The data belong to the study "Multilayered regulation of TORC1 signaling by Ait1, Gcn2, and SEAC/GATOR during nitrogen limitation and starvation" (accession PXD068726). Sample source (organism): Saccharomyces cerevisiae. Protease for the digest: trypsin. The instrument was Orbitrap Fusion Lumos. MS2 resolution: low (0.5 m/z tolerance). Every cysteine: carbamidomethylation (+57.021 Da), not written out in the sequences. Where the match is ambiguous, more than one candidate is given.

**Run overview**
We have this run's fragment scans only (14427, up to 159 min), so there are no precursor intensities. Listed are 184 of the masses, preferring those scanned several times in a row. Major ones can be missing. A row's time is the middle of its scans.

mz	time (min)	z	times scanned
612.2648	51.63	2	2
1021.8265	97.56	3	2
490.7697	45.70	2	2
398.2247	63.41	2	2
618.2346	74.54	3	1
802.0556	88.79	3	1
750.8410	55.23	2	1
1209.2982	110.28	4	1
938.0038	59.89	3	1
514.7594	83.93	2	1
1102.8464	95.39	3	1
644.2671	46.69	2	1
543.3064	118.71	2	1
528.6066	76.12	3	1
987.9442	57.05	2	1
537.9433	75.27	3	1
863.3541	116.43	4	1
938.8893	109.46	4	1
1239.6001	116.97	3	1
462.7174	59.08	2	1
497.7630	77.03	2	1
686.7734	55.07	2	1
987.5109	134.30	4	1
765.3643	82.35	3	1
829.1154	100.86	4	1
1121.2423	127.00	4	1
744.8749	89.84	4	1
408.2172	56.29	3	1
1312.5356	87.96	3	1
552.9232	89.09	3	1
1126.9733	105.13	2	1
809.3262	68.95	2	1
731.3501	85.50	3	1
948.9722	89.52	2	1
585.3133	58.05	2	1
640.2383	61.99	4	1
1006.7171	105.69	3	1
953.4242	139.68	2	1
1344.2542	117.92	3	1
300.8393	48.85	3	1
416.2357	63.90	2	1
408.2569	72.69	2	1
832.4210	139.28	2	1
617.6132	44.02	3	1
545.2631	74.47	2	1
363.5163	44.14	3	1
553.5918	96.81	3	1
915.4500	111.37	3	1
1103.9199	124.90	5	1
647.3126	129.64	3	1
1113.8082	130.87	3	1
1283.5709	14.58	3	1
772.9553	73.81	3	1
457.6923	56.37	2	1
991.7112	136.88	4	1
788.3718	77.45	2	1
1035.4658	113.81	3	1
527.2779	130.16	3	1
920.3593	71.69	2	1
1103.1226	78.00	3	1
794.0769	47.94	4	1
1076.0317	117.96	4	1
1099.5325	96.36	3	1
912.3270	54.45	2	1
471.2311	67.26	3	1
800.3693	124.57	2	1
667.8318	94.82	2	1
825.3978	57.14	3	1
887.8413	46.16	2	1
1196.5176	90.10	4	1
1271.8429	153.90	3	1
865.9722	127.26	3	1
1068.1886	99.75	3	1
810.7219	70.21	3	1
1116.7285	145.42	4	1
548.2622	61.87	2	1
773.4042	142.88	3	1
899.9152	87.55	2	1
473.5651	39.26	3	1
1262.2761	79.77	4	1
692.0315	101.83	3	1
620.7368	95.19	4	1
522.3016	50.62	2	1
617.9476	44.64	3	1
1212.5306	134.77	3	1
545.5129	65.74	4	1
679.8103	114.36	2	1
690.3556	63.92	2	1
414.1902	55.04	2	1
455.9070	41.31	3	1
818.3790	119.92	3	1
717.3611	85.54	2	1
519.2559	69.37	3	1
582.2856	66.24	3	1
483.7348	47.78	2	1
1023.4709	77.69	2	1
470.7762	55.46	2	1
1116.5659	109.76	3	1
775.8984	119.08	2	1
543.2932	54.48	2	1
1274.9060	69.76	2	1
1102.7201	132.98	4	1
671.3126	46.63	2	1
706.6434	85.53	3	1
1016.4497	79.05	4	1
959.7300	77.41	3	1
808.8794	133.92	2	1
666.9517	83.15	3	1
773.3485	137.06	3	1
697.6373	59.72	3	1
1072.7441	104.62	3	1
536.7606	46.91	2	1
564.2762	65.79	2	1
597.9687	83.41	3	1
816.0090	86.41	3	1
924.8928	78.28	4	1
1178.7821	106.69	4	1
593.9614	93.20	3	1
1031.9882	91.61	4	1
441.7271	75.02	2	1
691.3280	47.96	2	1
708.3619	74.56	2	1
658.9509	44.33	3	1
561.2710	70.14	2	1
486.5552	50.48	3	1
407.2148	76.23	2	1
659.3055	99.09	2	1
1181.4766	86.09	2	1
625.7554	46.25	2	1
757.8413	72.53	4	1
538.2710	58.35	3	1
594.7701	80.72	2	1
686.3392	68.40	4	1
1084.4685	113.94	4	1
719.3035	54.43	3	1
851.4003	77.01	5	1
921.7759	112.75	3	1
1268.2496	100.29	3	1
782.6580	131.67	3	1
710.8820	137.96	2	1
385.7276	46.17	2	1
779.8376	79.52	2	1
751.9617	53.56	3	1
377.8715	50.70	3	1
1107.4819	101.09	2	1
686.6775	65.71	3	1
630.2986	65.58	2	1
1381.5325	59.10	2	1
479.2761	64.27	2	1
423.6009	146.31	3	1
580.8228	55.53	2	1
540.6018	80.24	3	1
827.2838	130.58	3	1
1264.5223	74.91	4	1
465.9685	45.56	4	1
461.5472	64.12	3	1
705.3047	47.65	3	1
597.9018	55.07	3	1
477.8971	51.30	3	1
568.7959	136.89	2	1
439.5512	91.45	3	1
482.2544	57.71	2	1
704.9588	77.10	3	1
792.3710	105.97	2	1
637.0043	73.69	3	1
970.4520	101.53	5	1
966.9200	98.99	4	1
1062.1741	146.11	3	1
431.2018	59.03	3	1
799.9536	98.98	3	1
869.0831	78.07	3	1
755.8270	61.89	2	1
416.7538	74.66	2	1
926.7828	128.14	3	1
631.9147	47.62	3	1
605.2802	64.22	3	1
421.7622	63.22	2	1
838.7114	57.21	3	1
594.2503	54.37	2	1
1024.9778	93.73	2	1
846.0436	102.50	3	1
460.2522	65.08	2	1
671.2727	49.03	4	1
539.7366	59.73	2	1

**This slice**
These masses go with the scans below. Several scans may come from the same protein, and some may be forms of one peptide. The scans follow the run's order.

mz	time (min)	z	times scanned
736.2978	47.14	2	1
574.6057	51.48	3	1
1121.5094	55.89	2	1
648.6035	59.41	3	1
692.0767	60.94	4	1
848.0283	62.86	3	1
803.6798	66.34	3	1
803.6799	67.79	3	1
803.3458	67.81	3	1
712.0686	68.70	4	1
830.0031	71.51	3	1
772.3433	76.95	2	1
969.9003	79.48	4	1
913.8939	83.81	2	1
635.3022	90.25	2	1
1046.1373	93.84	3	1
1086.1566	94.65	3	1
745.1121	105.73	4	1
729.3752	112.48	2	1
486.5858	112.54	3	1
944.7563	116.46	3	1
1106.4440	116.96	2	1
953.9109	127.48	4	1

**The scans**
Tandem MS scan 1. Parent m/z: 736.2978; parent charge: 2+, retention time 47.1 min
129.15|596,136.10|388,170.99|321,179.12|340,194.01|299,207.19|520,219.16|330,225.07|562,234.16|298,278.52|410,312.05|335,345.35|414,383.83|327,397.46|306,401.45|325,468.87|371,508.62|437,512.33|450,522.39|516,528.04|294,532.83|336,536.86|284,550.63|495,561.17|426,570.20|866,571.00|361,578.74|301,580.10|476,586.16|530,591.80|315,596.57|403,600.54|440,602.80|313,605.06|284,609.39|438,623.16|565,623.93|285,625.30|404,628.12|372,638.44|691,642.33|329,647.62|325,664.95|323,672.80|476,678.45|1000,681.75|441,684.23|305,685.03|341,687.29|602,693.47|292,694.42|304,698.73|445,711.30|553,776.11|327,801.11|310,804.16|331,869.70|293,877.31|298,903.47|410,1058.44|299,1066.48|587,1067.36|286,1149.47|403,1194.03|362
Fragment assignments: 234.16 (y2), 397.46 (y3), 642.33 (y6), 903.47 (y9), 1066.48 (y10), 225.07 (b2), 129.15 (y1-H2O), 1149.47 (y11-H3PO4), 207.19 (b2-H2O), 687.29 (p-H3PO4^2), 136.10 (imm(Y)), 1067.36 (y10 13C)
Putative IDs:
1. HST(ph)YSSSASSYSK (confidence 0.60)
2. HSTY(ph)SSSASSYSK (confidence 0.25)
3. HS(ph)TYSSSASSYSK (confidence 0.10)
From: Serine/threonine-protein kinase KIN4 (KIN4, Q01919)

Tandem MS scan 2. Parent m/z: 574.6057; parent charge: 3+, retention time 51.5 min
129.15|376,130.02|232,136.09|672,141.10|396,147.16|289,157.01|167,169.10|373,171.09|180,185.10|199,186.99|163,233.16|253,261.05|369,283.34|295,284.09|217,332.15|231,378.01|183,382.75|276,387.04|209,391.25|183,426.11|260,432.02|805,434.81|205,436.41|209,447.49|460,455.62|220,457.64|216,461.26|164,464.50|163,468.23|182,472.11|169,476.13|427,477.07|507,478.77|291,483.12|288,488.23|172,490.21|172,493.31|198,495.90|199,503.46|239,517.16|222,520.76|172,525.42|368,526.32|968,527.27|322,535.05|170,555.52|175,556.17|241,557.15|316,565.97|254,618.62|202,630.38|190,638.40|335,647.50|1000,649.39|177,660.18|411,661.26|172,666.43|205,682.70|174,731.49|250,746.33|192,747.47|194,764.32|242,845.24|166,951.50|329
Fragment assignments: 147.16 (y1), 284.09 (y2), 660.18 (y6), 845.24 (y8), 332.15 (b5^2), 764.32 (b6), 382.75 (b6^2), 618.62 (b11^2), 129.15 (y1-H2O), 556.17 (y5-NH3), 746.33 (b6-H2O), 447.49 (b8-H3PO4^2), 526.32 (b10-H3PO4^2), 283.34 (b5-H3PO4^2 or b4^2), 468.23 (b4-H3PO4 or y4-H2O), 661.26 (y6 13C)
Putative IDs:
1. IRS(ph)EPTLNASSSDHK (confidence 0.95)
From: Transcriptional activator of sulfur metabolism MET4 (MET4, P32389)

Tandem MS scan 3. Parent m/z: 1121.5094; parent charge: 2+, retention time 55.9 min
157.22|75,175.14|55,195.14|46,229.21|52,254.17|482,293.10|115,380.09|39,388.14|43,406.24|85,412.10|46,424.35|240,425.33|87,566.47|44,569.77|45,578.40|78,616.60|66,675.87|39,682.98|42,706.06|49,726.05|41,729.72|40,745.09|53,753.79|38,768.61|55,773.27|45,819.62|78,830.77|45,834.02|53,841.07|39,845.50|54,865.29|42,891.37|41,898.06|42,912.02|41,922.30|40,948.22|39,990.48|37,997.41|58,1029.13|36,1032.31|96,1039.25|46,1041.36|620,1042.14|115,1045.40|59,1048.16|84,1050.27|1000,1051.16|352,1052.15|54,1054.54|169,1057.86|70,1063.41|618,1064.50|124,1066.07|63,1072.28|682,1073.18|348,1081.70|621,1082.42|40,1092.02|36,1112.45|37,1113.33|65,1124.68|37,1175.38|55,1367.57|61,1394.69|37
Fragment assignments: no ion series assigned
Putative IDs: no reliable match

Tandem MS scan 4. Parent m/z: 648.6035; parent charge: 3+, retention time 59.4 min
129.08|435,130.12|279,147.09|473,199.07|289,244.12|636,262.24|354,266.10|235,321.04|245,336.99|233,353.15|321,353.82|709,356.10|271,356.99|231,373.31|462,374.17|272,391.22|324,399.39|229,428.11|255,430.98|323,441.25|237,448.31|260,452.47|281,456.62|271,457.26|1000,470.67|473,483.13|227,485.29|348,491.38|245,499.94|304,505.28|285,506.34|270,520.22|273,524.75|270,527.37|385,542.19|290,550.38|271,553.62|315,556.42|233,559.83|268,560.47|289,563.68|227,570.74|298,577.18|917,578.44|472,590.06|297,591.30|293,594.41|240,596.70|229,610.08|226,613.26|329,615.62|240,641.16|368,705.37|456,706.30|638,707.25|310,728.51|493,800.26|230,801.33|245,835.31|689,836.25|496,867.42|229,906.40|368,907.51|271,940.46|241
Fragment assignments: 147.09 (y1), 262.24 (y2), 391.22 (y3), 520.22 (y4), 577.18 (y5), 706.30 (y6), 353.82 (y6^2), 835.31 (y7), 906.40 (y8), 485.29 (b4), 542.19 (b5), 613.26 (b6), 129.08 (y1-H2O), 559.83 (y10-H3PO4^2), 940.46 (b9-H3PO4), 470.67 (b9-H3PO4^2), 570.74 (b11-H3PO4^2), 728.51 (b14-H3PO4^2 or b7), 707.25 (y6 13C), 907.51 (y8 13C)
Putative IDs:
1. KNEIGADT(ph)EAEEGEEDK (confidence 0.99)
From: DNA polymerase alpha-binding protein (CTF4, Q01454)

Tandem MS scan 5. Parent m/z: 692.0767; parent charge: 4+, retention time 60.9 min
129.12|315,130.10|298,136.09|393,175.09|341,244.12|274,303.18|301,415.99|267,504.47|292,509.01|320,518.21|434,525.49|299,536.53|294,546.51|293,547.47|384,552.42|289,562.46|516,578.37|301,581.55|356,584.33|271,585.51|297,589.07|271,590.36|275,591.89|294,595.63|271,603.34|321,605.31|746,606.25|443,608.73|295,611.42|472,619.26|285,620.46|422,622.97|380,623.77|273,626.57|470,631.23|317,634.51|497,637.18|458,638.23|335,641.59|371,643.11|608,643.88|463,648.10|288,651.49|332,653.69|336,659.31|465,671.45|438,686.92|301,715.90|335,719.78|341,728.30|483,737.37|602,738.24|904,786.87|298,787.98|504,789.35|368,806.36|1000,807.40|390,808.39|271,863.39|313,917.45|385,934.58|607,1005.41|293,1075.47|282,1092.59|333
Fragment assignments: 175.09 (y1), 303.18 (y2), 518.21 (y4), 605.31 (y5), 806.36 (y7), 934.58 (y8), 1005.41 (y9), 1092.59 (y10), 737.37 (b13^2), 786.87 (b14^2), 1075.47 (b21-H3PO4^2 or y10-NH3), 807.40 (y7 13C)
Putative IDs:
1. TTHT(ph)PNRSSPLSNVTSAQNSSSQQR (confidence 0.40)
2. TTHTPNRSS(ph)PLSNVTSAQNSSSQQR (confidence 0.35)
3. T(ph)THTPNRSSPLSNVTSAQNSSSQQR (confidence 0.10)
4. TTHTPNRS(ph)SPLSNVTSAQNSSSQQR (confidence 0.10)
From: Transcriptional activator of sulfur metabolism MET4 (MET4, P32389)

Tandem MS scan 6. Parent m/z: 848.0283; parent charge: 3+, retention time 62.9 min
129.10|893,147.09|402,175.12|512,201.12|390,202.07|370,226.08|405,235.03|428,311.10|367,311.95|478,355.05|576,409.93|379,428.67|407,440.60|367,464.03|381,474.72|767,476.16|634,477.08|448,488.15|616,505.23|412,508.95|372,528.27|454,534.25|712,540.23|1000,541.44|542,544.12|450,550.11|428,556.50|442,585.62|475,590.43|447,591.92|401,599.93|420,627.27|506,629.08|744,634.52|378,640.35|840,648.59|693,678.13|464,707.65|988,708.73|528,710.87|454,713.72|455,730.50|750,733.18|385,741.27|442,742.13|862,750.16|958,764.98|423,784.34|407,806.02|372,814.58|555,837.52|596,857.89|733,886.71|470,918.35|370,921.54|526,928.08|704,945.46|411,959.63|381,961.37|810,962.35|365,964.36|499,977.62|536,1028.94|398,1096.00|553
Fragment assignments: 175.12 (y1), 540.23 (y4), 627.27 (y5), 634.52 (y10^2), 961.37 (b8), 742.13 (y6 or y12^2), 962.35 (b8 13C)
Putative IDs:
1. IKM(ox)EAEENPSETET(ph)NDSHLDR with an M+1 precursor (confidence 0.25)
2. IKM(ox)EAEENPSET(ph)ETNDSHLDR with an M+1 precursor (confidence 0.20)
3. IKM(ox)EAEENPS(ph)ETETNDSHLDR with an M+1 precursor (confidence 0.10)
From: Protein DOP1 (DOP1, Q03921), if the peptide is right

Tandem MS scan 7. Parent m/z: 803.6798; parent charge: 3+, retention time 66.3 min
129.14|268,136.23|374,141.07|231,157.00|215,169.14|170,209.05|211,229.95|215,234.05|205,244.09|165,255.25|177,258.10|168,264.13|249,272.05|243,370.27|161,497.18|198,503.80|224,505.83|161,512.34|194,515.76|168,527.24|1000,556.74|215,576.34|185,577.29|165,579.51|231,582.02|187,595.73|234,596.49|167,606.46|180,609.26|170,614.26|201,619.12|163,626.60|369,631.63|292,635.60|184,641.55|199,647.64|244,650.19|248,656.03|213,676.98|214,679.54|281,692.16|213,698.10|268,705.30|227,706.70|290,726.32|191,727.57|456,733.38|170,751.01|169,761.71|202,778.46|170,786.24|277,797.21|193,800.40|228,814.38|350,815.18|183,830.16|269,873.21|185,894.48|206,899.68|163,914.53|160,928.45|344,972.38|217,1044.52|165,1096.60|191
Fragment assignments: 272.05 (y2), 527.24 (y5), 264.13 (y5^2), 727.57 (y7), 814.38 (y8), 928.45 (y9), 609.26 (b6-H3PO4)
Putative IDs:
1. S(ph)DESAHTSSSPEANNSSLPASPR with an M+1 precursor (confidence 0.30)
2. SDESAHTSSS(ph)PEANNSSLPASPR with an M+1 precursor (confidence 0.25)
3. SDES(ph)AHTSSSPEANNSSLPASPR with an M+1 precursor (confidence 0.10)
4. SDESAHTSS(ph)SPEANNSSLPASPR with an M+1 precursor (confidence 0.05)
From: Vacuole transporter chaperone complex subunit 5 (VTC5, P38966), if the peptide is right

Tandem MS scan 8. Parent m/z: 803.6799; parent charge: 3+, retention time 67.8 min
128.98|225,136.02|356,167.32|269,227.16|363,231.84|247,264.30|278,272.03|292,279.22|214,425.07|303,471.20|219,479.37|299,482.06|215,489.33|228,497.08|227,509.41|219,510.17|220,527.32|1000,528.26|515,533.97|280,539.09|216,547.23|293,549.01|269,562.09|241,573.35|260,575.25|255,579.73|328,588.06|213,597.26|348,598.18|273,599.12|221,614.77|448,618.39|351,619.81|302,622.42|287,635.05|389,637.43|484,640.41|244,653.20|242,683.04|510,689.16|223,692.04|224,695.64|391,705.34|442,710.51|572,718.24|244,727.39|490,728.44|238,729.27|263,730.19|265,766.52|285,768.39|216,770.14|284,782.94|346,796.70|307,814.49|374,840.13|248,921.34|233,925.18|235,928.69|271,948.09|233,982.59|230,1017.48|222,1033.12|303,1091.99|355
Fragment assignments: 272.03 (y2), 527.32 (y5), 264.30 (y5^2), 640.41 (y6), 727.39 (y7), 814.49 (y8), 928.69 (y9), 637.43 (y19^3), 689.16 (b6-H2O), 635.05 (b13-H3PO4^2), 692.04 (b14-H3PO4^2), 728.44 (y7 13C)
Putative IDs:
1. S(ph)DESAHTSSSPEANNSSLPASPR with an M+1 precursor (confidence 0.40)
2. SDESAHTSSS(ph)PEANNSSLPASPR with an M+1 precursor (confidence 0.25)
3. SDES(ph)AHTSSSPEANNSSLPASPR with an M+1 precursor (confidence 0.10)
4. SDESAHTSS(ph)SPEANNSSLPASPR with an M+1 precursor (confidence 0.05)
From: Vacuole transporter chaperone complex subunit 5 (VTC5, P38966)

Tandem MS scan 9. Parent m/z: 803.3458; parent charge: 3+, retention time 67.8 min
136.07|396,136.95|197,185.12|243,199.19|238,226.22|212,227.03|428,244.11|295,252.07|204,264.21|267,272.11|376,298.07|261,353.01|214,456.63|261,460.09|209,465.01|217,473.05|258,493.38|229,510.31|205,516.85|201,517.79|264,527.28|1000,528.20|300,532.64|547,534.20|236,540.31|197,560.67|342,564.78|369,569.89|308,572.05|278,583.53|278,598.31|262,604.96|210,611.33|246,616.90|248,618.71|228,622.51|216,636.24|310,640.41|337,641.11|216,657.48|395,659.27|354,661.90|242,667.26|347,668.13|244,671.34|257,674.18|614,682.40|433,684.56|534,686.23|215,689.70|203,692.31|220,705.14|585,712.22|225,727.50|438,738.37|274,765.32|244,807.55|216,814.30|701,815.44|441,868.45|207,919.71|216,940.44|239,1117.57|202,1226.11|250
Fragment assignments: 272.11 (y2), 527.28 (y5), 264.21 (y5^2), 640.41 (y6), 727.50 (y7), 814.30 (y8), 465.01 (y9^2), 1117.57 (b22^2), 510.31 (y5-NH3), 705.14 (y14-H3PO4^2), 185.12 (b2-H2O), 528.20 (y5 13C), 815.44 (y8 13C)
Putative IDs:
1. SDESAHTSSS(ph)PEANNSSLPASPR (confidence 0.45)
2. S(ph)DESAHTSSSPEANNSSLPASPR (confidence 0.25)
3. SDESAHTSS(ph)SPEANNSSLPASPR (confidence 0.15)
4. SDES(ph)AHTSSSPEANNSSLPASPR (confidence 0.05)
From: Vacuole transporter chaperone complex subunit 5 (VTC5, P38966)

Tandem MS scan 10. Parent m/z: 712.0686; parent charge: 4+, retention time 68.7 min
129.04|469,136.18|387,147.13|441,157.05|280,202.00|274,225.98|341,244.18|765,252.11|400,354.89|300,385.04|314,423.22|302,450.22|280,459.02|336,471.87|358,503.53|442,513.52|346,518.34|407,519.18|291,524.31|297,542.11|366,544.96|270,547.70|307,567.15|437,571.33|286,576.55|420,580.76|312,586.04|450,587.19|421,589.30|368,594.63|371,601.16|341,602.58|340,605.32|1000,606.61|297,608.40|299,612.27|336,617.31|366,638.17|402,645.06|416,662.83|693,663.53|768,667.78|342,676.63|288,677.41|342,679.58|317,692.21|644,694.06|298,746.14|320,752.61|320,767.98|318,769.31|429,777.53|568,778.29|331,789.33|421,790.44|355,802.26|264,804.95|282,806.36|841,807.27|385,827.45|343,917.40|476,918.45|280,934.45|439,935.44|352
Fragment assignments: 518.34 (y4), 605.32 (y5), 692.21 (y6), 806.36 (y7), 934.45 (y8), 676.63 (b11^2), 777.53 (b13^2), 157.05 (y1-H2O), 423.22 (b4-H3PO4), 571.33 (b10-H3PO4^2), 807.27 (y7 13C)
Putative IDs:
1. TTHT(ph)PNRSS(ph)PLSNVTSAQNSSSQQR (confidence 0.45)
2. T(ph)THTPNRSS(ph)PLSNVTSAQNSSSQQR (confidence 0.15)
3. TTHT(ph)PNRS(ph)SPLSNVTSAQNSSSQQR (confidence 0.10)
4. TT(ph)HTPNRSS(ph)PLSNVTSAQNSSSQQR (confidence 0.05)
From: Transcriptional activator of sulfur metabolism MET4 (MET4, P32389), if the peptide is right

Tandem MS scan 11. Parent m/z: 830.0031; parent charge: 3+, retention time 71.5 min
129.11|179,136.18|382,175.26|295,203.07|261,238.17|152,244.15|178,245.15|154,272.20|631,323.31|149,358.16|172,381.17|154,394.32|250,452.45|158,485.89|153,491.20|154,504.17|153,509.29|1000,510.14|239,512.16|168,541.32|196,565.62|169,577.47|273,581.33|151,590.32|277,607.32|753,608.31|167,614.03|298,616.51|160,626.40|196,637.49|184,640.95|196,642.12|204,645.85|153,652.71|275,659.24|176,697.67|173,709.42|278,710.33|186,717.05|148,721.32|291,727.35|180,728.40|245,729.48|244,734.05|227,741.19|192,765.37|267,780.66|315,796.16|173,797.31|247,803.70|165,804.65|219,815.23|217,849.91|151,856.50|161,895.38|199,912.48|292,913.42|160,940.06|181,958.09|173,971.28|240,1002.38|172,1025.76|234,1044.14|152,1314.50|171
Fragment assignments: 175.26 (y1), 272.20 (y2), 607.32 (y5), 203.07 (b2), 728.40 (b7), 815.23 (b8), 741.19 (b14^2), 1025.76 (b20^2), 509.29 (y5-H3PO4), 709.42 (y7-H3PO4), 971.28 (b10-H3PO4), 608.31 (y5 13C)
Putative IDs:
1. SDESAHTSSS(ph)PEANNSSLPAS(ph)PR (confidence 0.35)
2. SDESAHTSSSPEANNS(ph)SLPAS(ph)PR (confidence 0.20)
3. SDESAHTSS(ph)SPEANNSSLPAS(ph)PR (confidence 0.15)
4. SDES(ph)AHTSSSPEANNSSLPAS(ph)PR (confidence 0.10)
From: Vacuole transporter chaperone complex subunit 5 (VTC5, P38966)

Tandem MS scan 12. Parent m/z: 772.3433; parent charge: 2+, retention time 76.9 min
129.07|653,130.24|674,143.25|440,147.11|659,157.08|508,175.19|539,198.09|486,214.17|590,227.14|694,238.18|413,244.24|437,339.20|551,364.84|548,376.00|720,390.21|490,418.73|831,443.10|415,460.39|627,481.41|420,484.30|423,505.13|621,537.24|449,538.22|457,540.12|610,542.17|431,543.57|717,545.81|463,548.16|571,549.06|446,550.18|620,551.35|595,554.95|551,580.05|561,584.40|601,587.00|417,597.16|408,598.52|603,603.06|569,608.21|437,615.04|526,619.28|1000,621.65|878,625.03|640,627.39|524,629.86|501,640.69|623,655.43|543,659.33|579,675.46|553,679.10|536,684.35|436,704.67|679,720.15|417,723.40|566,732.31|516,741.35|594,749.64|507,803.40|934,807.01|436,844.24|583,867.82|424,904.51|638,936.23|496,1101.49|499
Fragment assignments: 376.00 (y3), 505.13 (y4), 619.28 (y5), 732.31 (y6), 803.40 (y7), 904.51 (y8), 175.19 (b2), 741.35 (b7), 129.07 (y1-H2O), 1101.49 (y10-H3PO4), 157.08 (b2-H2O), 542.17 (b6-H3PO4), 147.11 (y1 or a2), 723.40 (p-H3PO4^2)
Putative IDs:
1. SSGLS(ph)QTAINEDNK (confidence 0.85)
2. S(ph)SGLSQTAINEDNK (confidence 0.10)
3. SS(ph)GLSQTAINEDNK (confidence 0.05)
From: Vacuole transporter chaperone complex subunit 5 (VTC5, P38966)

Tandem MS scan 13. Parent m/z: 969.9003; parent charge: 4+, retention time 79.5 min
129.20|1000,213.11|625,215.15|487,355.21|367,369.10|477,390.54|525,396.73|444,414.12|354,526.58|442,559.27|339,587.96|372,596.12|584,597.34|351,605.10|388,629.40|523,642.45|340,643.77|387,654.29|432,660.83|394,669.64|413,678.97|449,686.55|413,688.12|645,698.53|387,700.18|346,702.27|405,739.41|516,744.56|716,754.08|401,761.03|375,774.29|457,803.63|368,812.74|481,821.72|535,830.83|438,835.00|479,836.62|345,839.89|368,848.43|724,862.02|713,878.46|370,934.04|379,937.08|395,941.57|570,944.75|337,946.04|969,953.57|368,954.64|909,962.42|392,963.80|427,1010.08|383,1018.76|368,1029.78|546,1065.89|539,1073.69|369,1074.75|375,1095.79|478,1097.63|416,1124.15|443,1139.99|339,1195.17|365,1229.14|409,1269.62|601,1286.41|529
Fragment assignments: no ion series assigned
Putative IDs: unassigned

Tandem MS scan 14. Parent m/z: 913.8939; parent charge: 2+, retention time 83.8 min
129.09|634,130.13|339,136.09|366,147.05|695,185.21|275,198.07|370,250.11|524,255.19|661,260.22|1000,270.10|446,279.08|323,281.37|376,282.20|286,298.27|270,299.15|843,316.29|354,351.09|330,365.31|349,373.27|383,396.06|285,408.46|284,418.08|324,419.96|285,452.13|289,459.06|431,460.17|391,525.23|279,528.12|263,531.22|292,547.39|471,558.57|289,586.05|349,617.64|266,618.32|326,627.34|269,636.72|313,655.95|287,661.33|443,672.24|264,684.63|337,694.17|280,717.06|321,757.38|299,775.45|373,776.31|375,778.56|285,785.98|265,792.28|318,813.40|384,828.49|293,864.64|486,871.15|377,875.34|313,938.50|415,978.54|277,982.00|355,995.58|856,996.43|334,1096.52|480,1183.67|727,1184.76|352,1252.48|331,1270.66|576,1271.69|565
Fragment assignments: 147.05 (y1), 260.22 (y2), 373.27 (y3), 547.39 (y5), 661.33 (y6), 775.45 (y7), 938.50 (y8), 995.58 (y9), 1096.52 (y10), 1183.67 (y11), 1270.66 (y12), 129.09 (y1-H2O), 978.54 (y9-NH3), 198.07 (b2-H3PO4), 279.08 (b2-NH3), 299.15 (b3-H3PO4), 757.38 (y7-H2O or y14-H2O^2), 864.64 (p-H3PO4^2), 136.09 (imm(Y)), 996.43 (y9 13C), 1184.76 (y11 13C), 1271.69 (y12 13C)
Putative IDs:
1. S(ph)QTCSSTGYNNSSILK (confidence 0.75)
2. SQT(ph)CSSTGYNNSSILK (confidence 0.20)
From: Protein SBE22 (SBE22, P38814)

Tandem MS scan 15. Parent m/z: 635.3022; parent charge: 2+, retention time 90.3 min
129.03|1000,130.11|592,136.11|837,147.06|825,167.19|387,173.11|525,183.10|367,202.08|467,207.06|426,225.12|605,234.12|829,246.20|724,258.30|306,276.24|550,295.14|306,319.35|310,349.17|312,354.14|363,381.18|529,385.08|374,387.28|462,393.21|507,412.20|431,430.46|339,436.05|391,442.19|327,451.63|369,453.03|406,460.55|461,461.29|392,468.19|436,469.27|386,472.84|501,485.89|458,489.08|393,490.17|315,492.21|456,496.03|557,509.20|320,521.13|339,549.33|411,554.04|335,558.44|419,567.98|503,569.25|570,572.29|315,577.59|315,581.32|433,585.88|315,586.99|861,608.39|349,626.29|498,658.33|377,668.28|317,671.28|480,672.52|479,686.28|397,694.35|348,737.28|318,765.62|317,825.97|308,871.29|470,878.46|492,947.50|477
Fragment assignments: 147.06 (y1), 234.12 (y2), 381.18 (y3), 468.19 (y4), 581.32 (y5), 694.35 (y6), 878.46 (y8), 225.12 (b2), 489.08 (b4), 129.03 (y1-H2O), 947.50 (y9-H3PO4), 207.06 (b2-H2O), 626.29 (p-H2O^2)
Putative IDs:
1. HSS(ph)PSLLSFSK (confidence 0.95)
From: RHO1 GDP-GTP exchange protein 1 (ROM1, P53046)

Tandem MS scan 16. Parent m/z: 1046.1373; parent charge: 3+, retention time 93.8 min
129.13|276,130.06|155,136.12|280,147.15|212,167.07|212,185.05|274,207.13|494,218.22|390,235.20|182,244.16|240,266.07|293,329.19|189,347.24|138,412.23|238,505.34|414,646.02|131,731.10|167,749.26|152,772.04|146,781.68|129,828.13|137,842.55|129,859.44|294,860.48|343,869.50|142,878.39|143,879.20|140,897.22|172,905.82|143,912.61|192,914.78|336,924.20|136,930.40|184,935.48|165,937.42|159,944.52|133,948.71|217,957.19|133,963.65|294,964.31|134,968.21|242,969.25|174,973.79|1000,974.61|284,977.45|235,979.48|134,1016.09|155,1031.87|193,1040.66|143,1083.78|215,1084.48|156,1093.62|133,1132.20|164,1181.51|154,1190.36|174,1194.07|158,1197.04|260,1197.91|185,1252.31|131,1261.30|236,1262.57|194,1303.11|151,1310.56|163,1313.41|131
Fragment assignments: 147.15 (y1), 218.22 (y2), 347.24 (y3), 505.34 (y5), 749.26 (y7), 878.39 (y8), 977.45 (y9), 1262.57 (y12), 235.20 (b2), 129.13 (y1-H2O), 329.19 (y3-H2O), 860.48 (y8-H2O), 1197.04 (y22-H3PO4^2), 1261.30 (y23-H3PO4^2), 1093.62 (b10-H3PO4), 207.13 (a2), 973.79 (y18^2 or b26^3), 136.12 (imm(Y))
Putative IDs:
1. YAPSVQLNHT(ph)PRDAEDLGDVEEDSAEAK (confidence 0.95)
From: Histone deacetylase RPD3 (RPD3, P32561)

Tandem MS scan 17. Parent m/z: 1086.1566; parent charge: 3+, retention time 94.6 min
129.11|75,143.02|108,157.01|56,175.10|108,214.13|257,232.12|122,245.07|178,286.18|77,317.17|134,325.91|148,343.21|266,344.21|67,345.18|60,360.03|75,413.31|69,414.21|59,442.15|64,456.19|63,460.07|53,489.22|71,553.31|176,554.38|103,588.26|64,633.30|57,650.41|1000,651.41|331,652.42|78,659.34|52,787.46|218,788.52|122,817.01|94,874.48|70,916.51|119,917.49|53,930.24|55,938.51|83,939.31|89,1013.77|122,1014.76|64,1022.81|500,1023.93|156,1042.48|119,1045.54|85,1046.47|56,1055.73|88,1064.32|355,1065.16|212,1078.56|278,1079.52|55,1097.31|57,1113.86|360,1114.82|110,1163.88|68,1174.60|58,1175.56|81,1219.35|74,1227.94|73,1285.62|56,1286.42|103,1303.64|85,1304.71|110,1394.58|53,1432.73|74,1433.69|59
Fragment assignments: no ion series assigned
Putative IDs: no reliable match

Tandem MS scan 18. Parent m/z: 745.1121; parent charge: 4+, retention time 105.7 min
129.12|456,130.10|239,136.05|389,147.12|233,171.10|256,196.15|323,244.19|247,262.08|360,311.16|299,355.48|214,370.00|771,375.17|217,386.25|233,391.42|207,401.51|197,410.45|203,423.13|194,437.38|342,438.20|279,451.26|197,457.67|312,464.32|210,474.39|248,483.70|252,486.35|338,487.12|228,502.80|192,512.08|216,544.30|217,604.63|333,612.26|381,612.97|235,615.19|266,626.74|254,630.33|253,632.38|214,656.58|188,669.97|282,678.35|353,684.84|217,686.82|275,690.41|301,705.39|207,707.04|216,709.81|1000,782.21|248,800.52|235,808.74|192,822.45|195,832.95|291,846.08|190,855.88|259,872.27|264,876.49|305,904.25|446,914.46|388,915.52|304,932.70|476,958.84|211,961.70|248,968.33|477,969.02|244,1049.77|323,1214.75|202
Fragment assignments: 147.12 (y1), 262.08 (y2), 375.17 (y3), 474.39 (y4), 914.46 (y8), 457.67 (y8^2), 1214.75 (y11), 932.70 (y17^2), 1049.77 (y19^2), 129.12 (y1-H2O), 244.19 (y2-H2O), 171.10 (b2-H3PO4), 782.21 (b7-H3PO4), 800.52 (y7-NH3 or y21^3), 968.33 (y18^2 or b17^2), 136.05 (imm(Y))
Putative IDs:
1. TS(ph)PVDYHYAIGDLNHGDKPITEVIDK (confidence 0.90)
2. T(ph)SPVDYHYAIGDLNHGDKPITEVIDK (confidence 0.05)
From: Serine/threonine-protein kinase KIN4 (KIN4, Q01919)

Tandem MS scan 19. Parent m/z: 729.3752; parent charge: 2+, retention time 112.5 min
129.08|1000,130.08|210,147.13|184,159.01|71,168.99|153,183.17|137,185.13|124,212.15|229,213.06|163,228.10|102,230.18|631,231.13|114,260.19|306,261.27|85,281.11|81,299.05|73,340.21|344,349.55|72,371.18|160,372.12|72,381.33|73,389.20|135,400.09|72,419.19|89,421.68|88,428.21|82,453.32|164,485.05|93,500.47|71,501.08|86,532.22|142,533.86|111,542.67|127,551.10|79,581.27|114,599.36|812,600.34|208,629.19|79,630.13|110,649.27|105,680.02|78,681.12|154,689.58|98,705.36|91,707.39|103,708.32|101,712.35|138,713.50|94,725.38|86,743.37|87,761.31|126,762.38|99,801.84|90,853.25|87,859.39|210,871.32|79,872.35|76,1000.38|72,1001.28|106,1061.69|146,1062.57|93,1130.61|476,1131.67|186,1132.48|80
Fragment assignments: 147.13 (y1), 260.19 (y2), 389.20 (y3), 599.36 (y5), 712.35 (y6), 1061.69 (y9), 230.18 (b2), 859.39 (b7), 129.08 (y1-H2O), 1130.61 (y10-H3PO4), 212.15 (b2-H2O), 299.05 (b3-H3PO4), 761.31 (b7-H3PO4), 381.33 (b7-H3PO4^2), 581.27 (b5-H2O or y5-H2O), 600.34 (y5 13C), 1062.57 (y9 13C), 1131.67 (y10-H3PO4 13C)
Putative IDs:
1. TKS(ph)SDFLPIELK (confidence 0.90)
2. TKSS(ph)DFLPIELK (confidence 0.05)
From: Protein SBE22 (SBE22, P38814)

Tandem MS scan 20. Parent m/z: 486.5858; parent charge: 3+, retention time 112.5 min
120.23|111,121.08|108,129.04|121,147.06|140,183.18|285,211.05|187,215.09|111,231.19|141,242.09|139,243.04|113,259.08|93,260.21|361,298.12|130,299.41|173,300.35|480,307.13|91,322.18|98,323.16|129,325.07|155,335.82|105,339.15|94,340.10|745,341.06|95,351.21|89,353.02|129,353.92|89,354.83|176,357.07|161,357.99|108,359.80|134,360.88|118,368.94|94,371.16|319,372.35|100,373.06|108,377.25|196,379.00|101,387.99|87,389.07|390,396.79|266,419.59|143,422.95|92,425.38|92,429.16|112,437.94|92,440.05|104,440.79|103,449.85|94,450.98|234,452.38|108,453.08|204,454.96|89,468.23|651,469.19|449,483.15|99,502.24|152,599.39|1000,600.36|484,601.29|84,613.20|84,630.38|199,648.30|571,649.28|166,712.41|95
Same neutral mass as scan 19, in a different charge state and at about the same time. A modification may sit on another residue here, which would move the fragments between the two sites. Recurring here: that scan's y1, y2, y3, y5 and y6.
Fragment assignments: 147.06 (y1), 260.21 (y2), 389.07 (y3), 502.24 (y4), 599.39 (y5), 712.41 (y6), 648.30 (b6-H3PO4), 300.35 (b5^2 or y5^2), 120.23 (imm(F)), 600.36 (y5 13C), 649.28 (b6-H3PO4 13C)
Putative IDs:
1. T(ph)KSSDFLPIELK (confidence 0.60)
2. TKS(ph)SDFLPIELK (confidence 0.20)
3. TKSS(ph)DFLPIELK (confidence 0.15)
From: Protein SBE22 (SBE22, P38814)

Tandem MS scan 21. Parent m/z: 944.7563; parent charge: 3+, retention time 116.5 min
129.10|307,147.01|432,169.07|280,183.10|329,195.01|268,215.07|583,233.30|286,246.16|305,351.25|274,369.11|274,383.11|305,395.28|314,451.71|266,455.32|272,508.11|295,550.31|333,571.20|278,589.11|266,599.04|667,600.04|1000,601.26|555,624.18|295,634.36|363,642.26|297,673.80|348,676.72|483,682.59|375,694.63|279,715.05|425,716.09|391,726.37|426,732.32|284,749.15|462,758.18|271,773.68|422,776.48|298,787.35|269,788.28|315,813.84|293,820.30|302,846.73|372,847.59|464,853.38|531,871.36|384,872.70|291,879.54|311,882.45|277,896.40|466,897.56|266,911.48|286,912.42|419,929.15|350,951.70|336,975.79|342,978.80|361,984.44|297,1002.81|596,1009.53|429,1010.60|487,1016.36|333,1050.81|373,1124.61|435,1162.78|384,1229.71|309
Fragment assignments: 147.01 (y1), 1010.60 (y9), 1124.61 (y10), 1002.81 (y18^2), 508.11 (b9^2), 1009.53 (b18^2), 600.04 (y5 or b5-H2O), 715.05 (b6 or y6), 911.48 (y8 or b16^2)
Putative IDs:
1. EALHS(ph)PLADGDM(ox)NEMNVPVDPLENK with an M+1 precursor (confidence 0.45)
2. EALHS(ph)PLADGDMNEM(ox)NVPVDPLENK with an M+1 precursor (confidence 0.40)
From: DNA repair protein RAD9 (RAD9, P14737)

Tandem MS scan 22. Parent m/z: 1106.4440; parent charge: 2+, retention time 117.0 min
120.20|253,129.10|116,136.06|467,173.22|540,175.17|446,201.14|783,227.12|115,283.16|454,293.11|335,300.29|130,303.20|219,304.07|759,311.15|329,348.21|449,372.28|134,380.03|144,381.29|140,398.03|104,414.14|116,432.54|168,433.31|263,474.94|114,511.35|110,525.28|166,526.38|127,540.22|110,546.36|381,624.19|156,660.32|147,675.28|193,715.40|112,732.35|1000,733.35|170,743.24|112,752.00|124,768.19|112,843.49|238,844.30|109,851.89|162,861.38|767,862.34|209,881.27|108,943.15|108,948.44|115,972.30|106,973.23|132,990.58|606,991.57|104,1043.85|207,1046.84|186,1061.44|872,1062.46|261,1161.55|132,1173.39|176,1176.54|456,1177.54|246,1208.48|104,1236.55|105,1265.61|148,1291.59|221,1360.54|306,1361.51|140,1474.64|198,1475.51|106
Fragment assignments: 175.17 (y1), 304.07 (y2), 433.31 (y3), 546.36 (y4), 675.28 (y5), 732.35 (y6), 861.38 (y7), 990.58 (y8), 1061.44 (y9), 1176.54 (y10), 1291.59 (y11), 201.14 (b2), 348.21 (b3), 511.35 (b4), 715.40 (y6-NH3), 843.49 (y7-H2O), 1360.54 (y12-H3PO4), 1474.64 (y13-H3PO4), 173.22 (a2), 120.20 (imm(F)), 136.06 (imm(Y)), 733.35 (y6 13C), 844.30 (y7-H2O 13C), 862.34 (y7 13C), 991.57 (y8 13C), 1062.46 (y9 13C), 1177.54 (y10 13C), 1361.51 (y12-H3PO4 13C), 1475.51 (y13-H3PO4 13C)
Putative IDs:
1. SLFYENS(ph)DDAEEGEIEER (confidence 0.98)
From: Inner kinetochore subunit OKP1 (OKP1, P53298)

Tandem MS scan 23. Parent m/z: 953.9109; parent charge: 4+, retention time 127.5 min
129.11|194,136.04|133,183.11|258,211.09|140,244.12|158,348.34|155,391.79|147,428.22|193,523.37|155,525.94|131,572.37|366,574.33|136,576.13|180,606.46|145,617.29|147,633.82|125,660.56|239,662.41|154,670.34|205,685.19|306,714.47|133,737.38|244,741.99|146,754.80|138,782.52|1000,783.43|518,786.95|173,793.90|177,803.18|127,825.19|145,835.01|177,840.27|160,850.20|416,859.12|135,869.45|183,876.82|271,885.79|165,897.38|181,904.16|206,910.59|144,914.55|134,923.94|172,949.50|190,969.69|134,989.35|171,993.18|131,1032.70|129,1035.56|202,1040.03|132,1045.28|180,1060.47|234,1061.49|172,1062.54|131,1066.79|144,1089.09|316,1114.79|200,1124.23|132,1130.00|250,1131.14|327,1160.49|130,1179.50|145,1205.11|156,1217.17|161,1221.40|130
Fragment assignments: 572.37 (y5), 685.19 (y6), 782.52 (y7), 391.79 (y7^2), 897.38 (y8), 1060.47 (y9), 869.45 (y15^2), 793.90 (b13^2), 1131.14 (y31-H3PO4^3), 850.20 (b7-H2O), 840.27 (a7), 136.04 (imm(Y)), 783.43 (y7 13C), 1061.49 (y9 13C)
Putative IDs:
1. S(ph)REAQSEESEDEESGSKENGEPLS(ph)YDPLGNLIR with an M+1 precursor (confidence 0.15)
2. SREAQS(ph)EESEDEESGSKENGEPLS(ph)YDPLGNLIR with an M+1 precursor (confidence 0.10)
3. S(ph)REAQS(ph)EESEDEESGSKENGEPLSYDPLGNLIR with an M+1 precursor (confidence 0.10)
4. SREAQSEES(ph)EDEESGSKENGEPLS(ph)YDPLGNLIR with an M+1 precursor (confidence 0.05)
From: 18S rRNA aminocarboxypropyltransferase (TSR3, Q12094), if the peptide is right

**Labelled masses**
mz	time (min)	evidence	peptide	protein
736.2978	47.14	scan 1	HST(ph)YSSSASSYSK (site uncertain)	KIN4
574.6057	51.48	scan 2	IRS(ph)EPTLNASSSDHK	MET4
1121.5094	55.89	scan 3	no label	-
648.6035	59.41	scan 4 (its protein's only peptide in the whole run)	KNEIGADT(ph)EAEEGEEDK	CTF4 (rests on one peptide)
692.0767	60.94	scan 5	TTHT(ph)PNRSSPLSNVTSAQNSSSQQR (site uncertain)	MET4
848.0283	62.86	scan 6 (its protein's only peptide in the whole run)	IKM(ox)EAEENPSETET(ph)NDSHLDR with an M+1 precursor (only a guess)	DOP1, if the peptide is right (rests on one peptide)
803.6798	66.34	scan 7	S(ph)DESAHTSSSPEANNSSLPASPR with an M+1 precursor (only a guess)	VTC5, if the peptide is right
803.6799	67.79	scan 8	S(ph)DESAHTSSSPEANNSSLPASPR with an M+1 precursor (site uncertain)	VTC5
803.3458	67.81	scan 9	SDESAHTSSS(ph)PEANNSSLPASPR (site uncertain)	VTC5
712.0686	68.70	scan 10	TTHT(ph)PNRSS(ph)PLSNVTSAQNSSSQQR (only a guess)	MET4, if the peptide is right
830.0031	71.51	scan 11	SDESAHTSSS(ph)PEANNSSLPAS(ph)PR (site uncertain)	VTC5
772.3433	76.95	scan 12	SSGLS(ph)QTAINEDNK (site uncertain)	VTC5
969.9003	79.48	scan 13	no label	-
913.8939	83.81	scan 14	S(ph)QTCSSTGYNNSSILK (site uncertain)	SBE22
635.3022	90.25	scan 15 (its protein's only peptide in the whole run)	HSS(ph)PSLLSFSK	ROM1 (rests on one peptide)
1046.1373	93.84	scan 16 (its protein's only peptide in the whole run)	YAPSVQLNHT(ph)PRDAEDLGDVEEDSAEAK	RPD3 (rests on one peptide)
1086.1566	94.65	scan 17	no label	-
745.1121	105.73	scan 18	TS(ph)PVDYHYAIGDLNHGDKPITEVIDK (site uncertain)	KIN4
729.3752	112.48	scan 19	TKS(ph)SDFLPIELK (site uncertain)	SBE22
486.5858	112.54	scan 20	T(ph)KSSDFLPIELK (site uncertain)	SBE22
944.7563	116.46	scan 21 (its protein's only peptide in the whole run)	EALHS(ph)PLADGDM(ox)NEMNVPVDPLENK with an M+1 precursor (site uncertain)	RAD9 (rests on one peptide)
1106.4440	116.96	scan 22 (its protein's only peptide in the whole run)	SLFYENS(ph)DDAEEGEIEER	OKP1 (rests on one peptide)
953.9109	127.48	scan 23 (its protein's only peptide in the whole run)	S(ph)REAQSEESEDEESGSKENGEPLS(ph)YDPLGNLIR with an M+1 precursor (only a guess)	TSR3, if the peptide is right (rests on one peptide)

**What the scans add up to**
- Scans 1 and 18: 2 peptides of Serine/threonine-protein kinase KIN4 (KIN4, Q01919). These scans cover residues 347-359 and 572-597 of its 800 residues.
- Scans 2 and 5: 2 peptides of Transcriptional activator of sulfur metabolism MET4 (MET4, P32389). These scans cover residues 299-323 and 526-540 of its 672 residues. Scan 10 may belong here too.
- Scans 8, 9, 11 and 12: 2 peptides of Vacuole transporter chaperone complex subunit 5 (VTC5, P38966). These scans cover residues 218-240 and 509-522 of its 869 residues. Scan 7 may belong here too.
- Scans 14, 19 and 20: 2 peptides of Protein SBE22 (SBE22, P38814). These scans cover residues 242-257 and 457-468 of its 852 residues.